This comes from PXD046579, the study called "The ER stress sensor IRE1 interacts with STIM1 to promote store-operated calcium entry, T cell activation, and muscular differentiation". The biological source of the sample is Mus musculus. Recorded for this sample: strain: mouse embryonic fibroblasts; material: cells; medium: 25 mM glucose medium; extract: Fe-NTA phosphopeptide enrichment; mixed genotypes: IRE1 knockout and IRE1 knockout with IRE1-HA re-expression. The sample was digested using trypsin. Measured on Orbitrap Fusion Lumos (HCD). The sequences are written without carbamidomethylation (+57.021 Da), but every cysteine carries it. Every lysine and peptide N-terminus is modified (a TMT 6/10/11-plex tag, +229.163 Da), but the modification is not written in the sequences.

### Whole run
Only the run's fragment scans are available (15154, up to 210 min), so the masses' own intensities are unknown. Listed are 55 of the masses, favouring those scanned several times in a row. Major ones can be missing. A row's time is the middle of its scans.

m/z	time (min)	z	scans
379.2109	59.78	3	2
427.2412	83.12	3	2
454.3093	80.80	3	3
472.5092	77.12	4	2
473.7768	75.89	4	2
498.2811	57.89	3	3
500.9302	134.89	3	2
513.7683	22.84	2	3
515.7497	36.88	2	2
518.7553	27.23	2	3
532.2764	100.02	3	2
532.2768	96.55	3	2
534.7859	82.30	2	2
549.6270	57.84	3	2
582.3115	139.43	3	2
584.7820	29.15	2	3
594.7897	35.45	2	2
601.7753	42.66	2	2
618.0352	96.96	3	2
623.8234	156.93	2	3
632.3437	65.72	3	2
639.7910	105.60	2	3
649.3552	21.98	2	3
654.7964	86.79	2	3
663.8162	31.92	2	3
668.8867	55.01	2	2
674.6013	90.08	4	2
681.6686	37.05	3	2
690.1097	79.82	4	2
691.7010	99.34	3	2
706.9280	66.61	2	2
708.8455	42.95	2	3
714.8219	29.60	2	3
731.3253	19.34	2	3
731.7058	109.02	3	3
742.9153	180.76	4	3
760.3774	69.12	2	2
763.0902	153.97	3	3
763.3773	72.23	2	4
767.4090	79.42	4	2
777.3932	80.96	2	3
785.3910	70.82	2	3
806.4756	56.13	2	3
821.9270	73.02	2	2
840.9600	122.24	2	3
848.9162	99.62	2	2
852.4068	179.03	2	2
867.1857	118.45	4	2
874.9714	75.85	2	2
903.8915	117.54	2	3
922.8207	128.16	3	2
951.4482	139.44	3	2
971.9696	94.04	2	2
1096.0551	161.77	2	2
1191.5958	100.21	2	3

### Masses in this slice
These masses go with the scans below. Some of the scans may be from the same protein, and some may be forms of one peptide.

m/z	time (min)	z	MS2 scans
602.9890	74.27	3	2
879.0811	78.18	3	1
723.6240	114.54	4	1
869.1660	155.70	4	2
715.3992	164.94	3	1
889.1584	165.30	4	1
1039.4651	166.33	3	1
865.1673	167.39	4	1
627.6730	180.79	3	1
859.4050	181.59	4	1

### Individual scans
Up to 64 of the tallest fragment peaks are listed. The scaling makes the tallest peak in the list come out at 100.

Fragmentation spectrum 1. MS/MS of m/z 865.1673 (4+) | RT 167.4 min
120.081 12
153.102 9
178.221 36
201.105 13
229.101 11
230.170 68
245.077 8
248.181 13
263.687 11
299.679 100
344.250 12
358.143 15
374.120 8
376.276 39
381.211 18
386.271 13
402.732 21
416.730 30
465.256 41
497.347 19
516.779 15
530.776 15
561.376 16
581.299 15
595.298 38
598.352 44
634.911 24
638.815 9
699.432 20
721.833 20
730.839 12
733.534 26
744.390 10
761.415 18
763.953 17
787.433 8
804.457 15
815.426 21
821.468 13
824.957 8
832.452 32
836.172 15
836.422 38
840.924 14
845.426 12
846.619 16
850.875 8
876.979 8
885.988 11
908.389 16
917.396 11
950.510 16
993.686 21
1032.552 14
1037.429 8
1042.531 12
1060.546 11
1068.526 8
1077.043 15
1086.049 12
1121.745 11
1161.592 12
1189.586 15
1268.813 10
Best hit: RPDYAPMESS[Phospho]DEEDEEFQFIKK (90%); else RPDYAPMES[Phospho]SDEEDEEFQFIKK (10%)
Positional isomers that this scan does not fully resolve.
From: Microfibrillar-associated protein 1A (Mfap1a, C0HKD8)
Fragments explained for the first candidate:
m/z 299.679: b3^2+
m/z 230.170: tag ion
m/z 598.352: b3
m/z 465.256: b6^2+
m/z 376.276: y1
m/z 595.298: b8^2+
m/z 832.452: b5
m/z 416.730: b5^2+
m/z 733.534: y2
m/z 634.911: y6^2+
m/z 815.426: b5-17
m/z 993.686: y4
m/z 699.432: y7^2+
m/z 497.347: y4^2+
m/z 761.415: b4
m/z 381.211: b4^2+
m/z 763.953: y8^2+
m/z 950.510: y11^2+
m/z 561.376: y5^2+
m/z 846.619: y3
m/z 358.143: internal PME
m/z 1189.586: b8
m/z 530.776: b7^2+
m/z 804.457: a5
m/z 1032.552: a7
m/z 201.105: internal PM-28
m/z 386.271: b1
m/z 821.468: y9^2+
m/z 1042.531: b7-18
m/z 120.081: imm(F)
m/z 1086.049: y14-98^2+
m/z 730.839: b11-98^2+
m/z 1161.592: a8
m/z 885.988: y10^2+
m/z 1060.546: b7
m/z 229.101: internal PM
m/z 917.396: b14-98^2+
m/z 1121.745: y5
m/z 744.390: b4-17
m/z 1268.813: y6
m/z 638.815: b9^2+
m/z 245.077: internal DE
m/z 876.979: y10-18^2+
m/z 374.120: internal DEE

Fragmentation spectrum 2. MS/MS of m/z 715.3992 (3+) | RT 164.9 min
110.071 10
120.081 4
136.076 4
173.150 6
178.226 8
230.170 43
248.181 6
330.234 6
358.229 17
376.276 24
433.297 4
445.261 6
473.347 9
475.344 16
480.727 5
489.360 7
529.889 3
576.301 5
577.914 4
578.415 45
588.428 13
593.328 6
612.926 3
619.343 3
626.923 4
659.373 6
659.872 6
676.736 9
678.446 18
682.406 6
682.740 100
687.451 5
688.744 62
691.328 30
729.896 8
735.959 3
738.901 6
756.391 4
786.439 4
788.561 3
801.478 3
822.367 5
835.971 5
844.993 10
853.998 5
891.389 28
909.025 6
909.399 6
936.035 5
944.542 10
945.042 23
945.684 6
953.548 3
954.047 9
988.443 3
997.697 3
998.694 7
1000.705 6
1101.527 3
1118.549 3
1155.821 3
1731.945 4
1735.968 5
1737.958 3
Best hit: QSMDMS[Phospho]PIKIVK (99%)
From: ATP-dependent RNA helicase DHX8 (Dhx8, A2A4P0)
Peaks accounted for:
m/z 682.740: prec-98^3+
m/z 578.415: y6^2+
m/z 230.170: tag ion
m/z 691.328: b4
m/z 891.389: b6-98
m/z 376.276: y1
m/z 678.446: y8-98^2+
m/z 358.229: b1
m/z 475.344: y2
m/z 588.428: y3
m/z 844.993: y11-98^2+
m/z 473.347: y4^2+
m/z 729.896: b9-98^2+
m/z 945.684: y4
m/z 330.234: a1
m/z 445.261: b2
m/z 822.367: b5
m/z 576.301: b3
m/z 835.971: b11-98^2+
m/z 786.439: b10-98^2+
m/z 1101.527: b8-98
m/z 612.926: y7-98^2+
m/z 1155.821: y6
m/z 735.959: y9-98^2+
m/z 801.478: y10-98^2+
m/z 529.889: y5^2+
m/z 988.443: b7-98

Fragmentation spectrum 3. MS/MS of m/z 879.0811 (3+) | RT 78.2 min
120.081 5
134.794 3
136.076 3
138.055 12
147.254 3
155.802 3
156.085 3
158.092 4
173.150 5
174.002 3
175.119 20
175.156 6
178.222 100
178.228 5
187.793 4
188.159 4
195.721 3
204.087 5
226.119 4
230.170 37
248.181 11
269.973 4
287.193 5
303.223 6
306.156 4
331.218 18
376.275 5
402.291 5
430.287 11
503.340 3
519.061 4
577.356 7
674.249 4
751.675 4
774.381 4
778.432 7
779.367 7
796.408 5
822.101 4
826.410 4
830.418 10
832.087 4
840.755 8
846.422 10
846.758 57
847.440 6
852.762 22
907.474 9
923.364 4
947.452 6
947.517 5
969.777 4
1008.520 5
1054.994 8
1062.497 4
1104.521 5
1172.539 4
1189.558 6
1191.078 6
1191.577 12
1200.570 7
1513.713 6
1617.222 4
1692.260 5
Best hit: TVFNSETPSRQNS[Phospho]VSSNTSQR (85%); else TVFNSET[Phospho]PSRQNSVSSNTSQR (5%); else TVFNSETPS[Phospho]RQNSVSSNTSQR (5%)
Positional isomers that this scan does not fully resolve.
From: Target of Myb1 membrane trafficking protein (Tom1, O88746)
Fragments explained for the first candidate:
m/z 230.170: tag ion
m/z 175.119: y1
m/z 331.218: b1
m/z 430.287: b2
m/z 830.418: b13-98^2+
m/z 846.422: prec-98^3+
m/z 907.474: b6
m/z 577.356: b3
m/z 779.367: y7
m/z 778.432: b5
m/z 947.452: y9-98
m/z 1189.558: y11-98
m/z 303.223: a1
m/z 402.291: a2
m/z 120.081: imm(F)
m/z 1008.520: b7
m/z 158.092: y1-17

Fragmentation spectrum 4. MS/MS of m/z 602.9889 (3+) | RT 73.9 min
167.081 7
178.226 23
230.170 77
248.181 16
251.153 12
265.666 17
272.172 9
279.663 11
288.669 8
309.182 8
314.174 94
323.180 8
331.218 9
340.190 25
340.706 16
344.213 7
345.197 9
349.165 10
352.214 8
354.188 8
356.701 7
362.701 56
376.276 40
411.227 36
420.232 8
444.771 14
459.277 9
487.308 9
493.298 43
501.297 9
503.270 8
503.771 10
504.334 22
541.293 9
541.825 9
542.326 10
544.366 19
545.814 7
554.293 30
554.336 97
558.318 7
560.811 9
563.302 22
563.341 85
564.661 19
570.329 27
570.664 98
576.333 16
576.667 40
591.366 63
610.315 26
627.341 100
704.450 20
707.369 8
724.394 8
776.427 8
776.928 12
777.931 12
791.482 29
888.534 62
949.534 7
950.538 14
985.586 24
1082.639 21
Best hit: DRGS[Phospho]PPPSLSQK (99%)
From: Protein PIMREG (Pimreg, Q8BFY7)
Peaks accounted for:
m/z 627.341: b4-98
m/z 314.174: b4-98^2+
m/z 230.170: tag ion
m/z 591.366: y3
m/z 888.534: y6
m/z 362.701: b5-98^2+
m/z 493.298: y7^2+
m/z 376.276: y1
m/z 411.227: b6-98^2+
m/z 791.482: y5
m/z 570.329: prec-98^3+
m/z 610.315: internal PPSLSQ
m/z 985.586: y7
m/z 504.334: y2
m/z 1082.639: y8
m/z 704.450: y4
m/z 576.333: y9-98^2+
m/z 444.771: y6^2+
m/z 251.153: b2^2+
m/z 279.663: b3^2+
m/z 542.326: y8^2+ 13C
m/z 503.771: b8-98^2+ 13C
m/z 345.197: b1
m/z 541.293: b3-17
m/z 501.297: b2
m/z 541.825: y8^2+
m/z 487.308: y2-17
m/z 503.270: b8-98^2+
m/z 724.394: b5-98
m/z 558.318: b3
m/z 344.213: y4-17^2+

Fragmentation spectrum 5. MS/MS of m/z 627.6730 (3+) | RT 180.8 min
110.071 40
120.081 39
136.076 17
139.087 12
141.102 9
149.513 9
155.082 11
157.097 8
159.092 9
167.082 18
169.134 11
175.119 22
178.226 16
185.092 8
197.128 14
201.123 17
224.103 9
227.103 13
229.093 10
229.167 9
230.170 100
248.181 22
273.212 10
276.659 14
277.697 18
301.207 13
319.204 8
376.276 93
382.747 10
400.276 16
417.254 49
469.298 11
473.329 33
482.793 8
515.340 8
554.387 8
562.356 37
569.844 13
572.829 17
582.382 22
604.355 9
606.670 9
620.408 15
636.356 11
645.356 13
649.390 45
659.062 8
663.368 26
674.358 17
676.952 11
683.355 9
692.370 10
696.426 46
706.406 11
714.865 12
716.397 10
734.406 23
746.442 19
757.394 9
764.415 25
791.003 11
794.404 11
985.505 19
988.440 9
Best hit: AVS[Phospho]LNLGNGPSWK (99%)
From: Protein PIMREG (Pimreg, Q8BFY7)
Peaks accounted for:
m/z 230.170: tag ion
m/z 376.276: y1
m/z 696.426: b5-98
m/z 649.390: y3
m/z 562.356: y2
m/z 582.382: b4-98
m/z 746.442: y4
m/z 400.276: b2
m/z 301.207: b1
m/z 794.404: b5
m/z 469.298: b3-98
m/z 273.212: a1
m/z 229.093: internal GNG
m/z 159.092: imm(W)

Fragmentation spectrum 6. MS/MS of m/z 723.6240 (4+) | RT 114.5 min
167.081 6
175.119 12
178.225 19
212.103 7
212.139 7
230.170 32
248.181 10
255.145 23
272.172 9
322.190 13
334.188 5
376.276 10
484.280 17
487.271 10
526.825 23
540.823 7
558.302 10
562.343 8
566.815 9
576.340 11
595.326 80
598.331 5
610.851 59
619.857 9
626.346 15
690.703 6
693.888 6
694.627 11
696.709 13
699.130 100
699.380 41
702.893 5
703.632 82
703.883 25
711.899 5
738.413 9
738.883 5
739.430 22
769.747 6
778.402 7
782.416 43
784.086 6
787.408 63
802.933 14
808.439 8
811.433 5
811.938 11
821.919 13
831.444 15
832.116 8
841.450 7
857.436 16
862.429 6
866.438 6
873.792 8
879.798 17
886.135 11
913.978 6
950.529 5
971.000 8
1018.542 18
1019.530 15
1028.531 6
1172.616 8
Best hit: AADRLPNLAS[Phospho]PSAEGPPRPSPGTAPR (98%)
From: Target of Myb1 membrane trafficking protein (Tom1, O88746)
Peaks accounted for:
m/z 699.130: prec-98^4+
m/z 595.326: y12^2+
m/z 787.408: b13^2+
m/z 610.851: b10-98^2+
m/z 782.416: y8
m/z 699.380: prec-98^4+ 13C
m/z 230.170: tag ion
m/z 255.145: y2-17
m/z 739.430: b5-17
m/z 1018.542: y10-17
m/z 484.280: b7^2+
m/z 857.436: y18-98^2+
m/z 626.346: b4-17
m/z 1019.530: y21-98^2+
m/z 831.444: b15-98^2+
m/z 802.933: b14-98^2+
m/z 322.190: b4^2+
m/z 821.919: y17-98^2+
m/z 175.119: y1
m/z 576.340: b9^2+
m/z 487.271: b3
m/z 558.302: y11-17^2+
m/z 738.413: b13-98^2+
m/z 566.815: y11^2+
m/z 272.172: y2
m/z 971.000: y20-98^2+
m/z 1172.616: y12-17
m/z 212.103: internal PN
m/z 540.823: b8^2+
m/z 778.402: b13-18^2+
m/z 913.978: y19-98^2+
m/z 598.331: y6
m/z 702.893: b12-98^2+
m/z 950.529: b7-17
m/z 738.883: y15^2+

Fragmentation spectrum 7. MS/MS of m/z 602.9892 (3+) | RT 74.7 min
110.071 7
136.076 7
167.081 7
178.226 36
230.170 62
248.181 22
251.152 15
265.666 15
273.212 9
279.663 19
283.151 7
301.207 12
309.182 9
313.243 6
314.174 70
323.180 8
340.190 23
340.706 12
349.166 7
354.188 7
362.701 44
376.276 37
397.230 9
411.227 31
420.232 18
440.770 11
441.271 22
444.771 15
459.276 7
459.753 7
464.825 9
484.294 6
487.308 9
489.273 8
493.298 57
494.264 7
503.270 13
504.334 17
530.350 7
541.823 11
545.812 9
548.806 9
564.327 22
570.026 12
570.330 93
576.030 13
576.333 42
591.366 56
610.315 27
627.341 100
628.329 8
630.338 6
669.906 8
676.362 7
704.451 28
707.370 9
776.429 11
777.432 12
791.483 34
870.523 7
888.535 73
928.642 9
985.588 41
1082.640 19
The same precursor as scan 4. The peaks in common include that scan's y4, y5, y6, y6^2+, y7, y7^2+, y8 and y8^2+.
Best hit: DRGS[Phospho]PPPSLSQK (99%)
From: Protein PIMREG (Pimreg, Q8BFY7)
Peaks accounted for:
m/z 627.341: b4-98
m/z 570.330: prec-98^3+
m/z 888.535: y6
m/z 314.174: b4-98^2+
m/z 230.170: tag ion
m/z 493.298: y7^2+
m/z 591.366: y3
m/z 362.701: b5-98^2+
m/z 576.333: y9-98^2+
m/z 985.588: y7
m/z 376.276: y1
m/z 791.483: y5
m/z 411.227: b6-98^2+
m/z 704.451: y4
m/z 610.315: internal PPSLSQ
m/z 1082.640: y8
m/z 279.663: b3^2+
m/z 504.334: y2
m/z 444.771: y6^2+
m/z 251.152: b2^2+
m/z 503.270: b8-98^2+
m/z 541.823: y8^2+
m/z 487.308: y2-17
m/z 870.523: y6-18
m/z 459.753: b7-98^2+
m/z 484.294: y7-18^2+

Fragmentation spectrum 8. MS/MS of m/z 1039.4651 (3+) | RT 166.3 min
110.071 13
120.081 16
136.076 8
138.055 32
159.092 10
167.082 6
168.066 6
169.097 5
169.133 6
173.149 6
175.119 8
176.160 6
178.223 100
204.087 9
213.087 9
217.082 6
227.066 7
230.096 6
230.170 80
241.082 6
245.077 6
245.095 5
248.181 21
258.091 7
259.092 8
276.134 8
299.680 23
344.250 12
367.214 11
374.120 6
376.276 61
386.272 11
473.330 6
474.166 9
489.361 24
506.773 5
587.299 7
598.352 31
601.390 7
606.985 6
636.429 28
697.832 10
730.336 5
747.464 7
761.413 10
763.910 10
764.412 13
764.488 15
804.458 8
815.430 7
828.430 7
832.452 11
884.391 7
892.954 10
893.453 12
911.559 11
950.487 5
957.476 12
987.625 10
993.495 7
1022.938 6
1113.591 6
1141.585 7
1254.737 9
Against scan 1, the neutral mass is about 341.27 Da lighter. Recurring here: scan 1's b1, b3, b3^2+, b4, b5 and y1.
Best hit: RPDYAPM[Oxidation]ESS[Phospho]DEEDEEFQFIK (50%); else RPDYAPM[Oxidation]ES[Phospho]SDEEDEEFQFIK (35%)
Positional isomers that this scan does not fully resolve.
From: Microfibrillar-associated protein 1A (Mfap1a, C0HKD8)
Fragments explained for the first candidate:
m/z 230.170: tag ion
m/z 376.276: y1
m/z 598.352: b3
m/z 636.429: y3
m/z 489.361: y2
m/z 299.680: b3^2+
m/z 120.081: imm(F)
m/z 764.488: y4
m/z 832.452: b5
m/z 386.272: b1
m/z 911.559: y5
m/z 761.413: b4
m/z 136.076: imm(Y)
m/z 804.458: a5
m/z 815.430: b5-17
m/z 747.464: y4-17
m/z 1141.585: b8-64
m/z 374.120: internal DEE

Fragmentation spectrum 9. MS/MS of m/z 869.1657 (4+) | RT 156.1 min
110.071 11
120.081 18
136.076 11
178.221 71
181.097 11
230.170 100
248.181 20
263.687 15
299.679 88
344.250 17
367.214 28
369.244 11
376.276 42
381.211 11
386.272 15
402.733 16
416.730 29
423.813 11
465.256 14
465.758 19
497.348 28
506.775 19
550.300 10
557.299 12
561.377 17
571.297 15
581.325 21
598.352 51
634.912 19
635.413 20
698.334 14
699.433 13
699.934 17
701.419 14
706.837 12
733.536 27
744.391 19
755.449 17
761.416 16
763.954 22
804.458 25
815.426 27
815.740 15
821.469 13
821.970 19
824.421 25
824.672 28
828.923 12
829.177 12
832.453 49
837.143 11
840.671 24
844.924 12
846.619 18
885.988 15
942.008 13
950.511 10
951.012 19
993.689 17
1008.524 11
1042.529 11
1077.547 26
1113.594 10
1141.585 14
Against scan 1, this peptide measures about 15.99 Da heavier. Recurring here: that scan's y4^2+, y5^2+, y6^2+, y7^2+, y8^2+, y9^2+, y10^2+ and y11^2+.
Best hit: RPDYAPM[Oxidation]ESS[Phospho]DEEDEEFQFIKK (60%); else RPDYAPM[Oxidation]ES[Phospho]SDEEDEEFQFIKK (35%)
Positional isomers that this scan does not fully resolve.
From: Microfibrillar-associated protein 1A (Mfap1a, C0HKD8)
Fragments explained for the first candidate:
m/z 230.170: tag ion
m/z 299.679: b3^2+
m/z 598.352: b3
m/z 832.453: b5
m/z 376.276: y1
m/z 416.730: b5^2+
m/z 497.348: y4^2+
m/z 815.426: b5-17
m/z 733.536: y2
m/z 804.458: a5
m/z 763.954: y8^2+
m/z 581.325: b3-17
m/z 635.413: y6^2+ 13C
m/z 821.970: y9^2+ 13C
m/z 951.012: y11^2+ 13C
m/z 744.391: b4-17
m/z 634.912: y6^2+
m/z 846.619: y3
m/z 120.081: imm(F)
m/z 993.689: y4
m/z 699.934: y7^2+ 13C
m/z 561.377: y5^2+
m/z 761.416: b4
m/z 885.988: y10^2+
m/z 386.272: b1
m/z 465.256: b6^2+
m/z 1141.585: b8-64
m/z 699.433: y7^2+
m/z 821.469: y9^2+
m/z 136.076: imm(Y)
m/z 381.211: b4^2+
m/z 1042.529: y13-98^2+
m/z 423.813: y3^2+
m/z 950.511: y11^2+

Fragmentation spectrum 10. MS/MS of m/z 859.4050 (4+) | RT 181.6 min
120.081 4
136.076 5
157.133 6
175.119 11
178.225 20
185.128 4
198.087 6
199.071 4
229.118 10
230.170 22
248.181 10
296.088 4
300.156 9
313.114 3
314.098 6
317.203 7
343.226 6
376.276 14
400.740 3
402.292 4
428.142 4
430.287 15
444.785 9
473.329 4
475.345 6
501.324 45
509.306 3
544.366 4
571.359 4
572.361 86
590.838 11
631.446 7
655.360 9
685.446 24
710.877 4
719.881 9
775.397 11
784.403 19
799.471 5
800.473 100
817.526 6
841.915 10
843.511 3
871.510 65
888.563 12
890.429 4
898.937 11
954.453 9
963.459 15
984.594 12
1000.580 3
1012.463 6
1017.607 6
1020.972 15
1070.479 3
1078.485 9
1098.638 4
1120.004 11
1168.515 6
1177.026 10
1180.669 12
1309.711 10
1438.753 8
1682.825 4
Best hit: SLAALDALNT[Phospho]DDENDEEEYEAWKVR (99%)
From: Microfibrillar-associated protein 1A (Mfap1a, C0HKD8)
Peaks accounted for:
m/z 800.473: b6
m/z 572.361: b4
m/z 871.510: b7
m/z 501.324: b3
m/z 685.446: b5
m/z 230.170: tag ion
m/z 784.403: y10^2+
m/z 963.459: y13^2+
m/z 430.287: b2
m/z 1020.972: y14^2+
m/z 1180.669: y7
m/z 888.563: y5
m/z 984.594: b8
m/z 590.838: y7^2+
m/z 775.397: y10-18^2+
m/z 1120.004: y16-98^2+
m/z 898.937: y12^2+
m/z 175.119: y1
m/z 841.915: y11^2+
m/z 1177.026: y17-98^2+
m/z 229.118: internal LD
m/z 1309.711: y8
m/z 1078.485: y15^2+
m/z 655.360: y8^2+
m/z 954.453: y13-18^2+
m/z 719.881: y9^2+
m/z 444.785: y5^2+
m/z 300.156: internal ALD
m/z 1438.753: y9
m/z 631.446: y3
m/z 317.203: b1
m/z 1017.607: y6
m/z 157.133: internal LA-28
m/z 817.526: y4
m/z 1012.463: y14-17^2+
m/z 136.076: imm(Y)
m/z 473.329: a3
m/z 1098.638: b9
m/z 402.292: a2
m/z 544.366: a4
m/z 890.429: y12-17^2+
m/z 710.877: y9-18^2+
m/z 1682.825: y11
m/z 185.128: internal LA
m/z 509.306: y6^2+
m/z 1000.580: y6-17
m/z 843.511: a7

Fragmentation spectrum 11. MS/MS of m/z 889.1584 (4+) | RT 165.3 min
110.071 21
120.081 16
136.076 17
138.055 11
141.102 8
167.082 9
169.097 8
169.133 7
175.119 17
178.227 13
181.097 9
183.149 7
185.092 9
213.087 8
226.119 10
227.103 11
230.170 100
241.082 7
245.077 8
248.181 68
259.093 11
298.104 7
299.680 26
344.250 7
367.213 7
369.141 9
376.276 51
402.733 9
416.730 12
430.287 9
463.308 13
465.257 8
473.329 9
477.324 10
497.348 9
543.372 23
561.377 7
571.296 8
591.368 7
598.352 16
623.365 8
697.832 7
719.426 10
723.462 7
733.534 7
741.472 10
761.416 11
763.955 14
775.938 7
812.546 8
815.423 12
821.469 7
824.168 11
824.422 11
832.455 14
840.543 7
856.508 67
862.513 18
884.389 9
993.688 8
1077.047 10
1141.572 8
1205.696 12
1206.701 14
Relative to scan 1, the neutral mass is about 95.96 Da heavier. Recurring here: scan 1's b6^2+, y1, y2, y4, y4^2+, y5^2+, y8^2+ and y9^2+.
Best hit: RPDYAPM[Oxidation]ES[Phospho]S[Phospho]DEEDEEFQFIKK (90%)
From: Microfibrillar-associated protein 1A (Mfap1a, C0HKD8)
Peaks accounted for:
m/z 230.170: tag ion
m/z 376.276: y1
m/z 299.680: b3^2+
m/z 136.076: imm(Y)
m/z 120.081: imm(F)
m/z 598.352: b3
m/z 832.455: b5
m/z 763.955: y8^2+
m/z 815.423: b5-17
m/z 416.730: b5^2+
m/z 761.416: b4
m/z 497.348: y4^2+
m/z 993.688: y4
m/z 465.257: b6^2+
m/z 821.469: y9^2+
m/z 733.534: y2
m/z 561.377: y5^2+

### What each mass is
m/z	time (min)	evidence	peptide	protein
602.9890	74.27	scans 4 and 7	DRGS[Phospho]PPPSLSQK	Pimreg
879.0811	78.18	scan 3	TVFNSETPSRQNS[Phospho]VSSNTSQR (site uncertain)	Tom1
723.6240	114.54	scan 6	AADRLPNLAS[Phospho]PSAEGPPRPSPGTAPR	Tom1
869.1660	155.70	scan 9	RPDYAPM[Oxidation]ESS[Phospho]DEEDEEFQFIKK (site uncertain)	Mfap1a
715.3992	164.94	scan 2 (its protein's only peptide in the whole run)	QSMDMS[Phospho]PIKIVK	Dhx8 (rests on one peptide)
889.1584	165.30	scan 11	RPDYAPM[Oxidation]ES[Phospho]S[Phospho]DEEDEEFQFIKK	Mfap1a
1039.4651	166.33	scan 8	RPDYAPM[Oxidation]ESS[Phospho]DEEDEEFQFIK (site uncertain)	Mfap1a
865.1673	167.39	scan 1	RPDYAPMESS[Phospho]DEEDEEFQFIKK (site uncertain)	Mfap1a
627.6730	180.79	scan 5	AVS[Phospho]LNLGNGPSWK	Pimreg
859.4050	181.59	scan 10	SLAALDALNT[Phospho]DDENDEEEYEAWKVR	Mfap1a

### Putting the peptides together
- Scans 1, 8, 9, 10 and 11: 3 peptides of Microfibrillar-associated protein 1A (Mfap1a, C0HKD8). These scans cover residues 44-65 and 258-282 of its 439 residues.
- Scans 3 and 6: 2 peptides of Target of Myb1 membrane trafficking protein (Tom1, O88746). These scans cover residues 168-188 and 453-478 of its 492 residues.
- Scans 4, 5 and 7: 2 peptides of Protein PIMREG (Pimreg, Q8BFY7). These scans cover residues 56-68 and 125-136 of its 231 residues.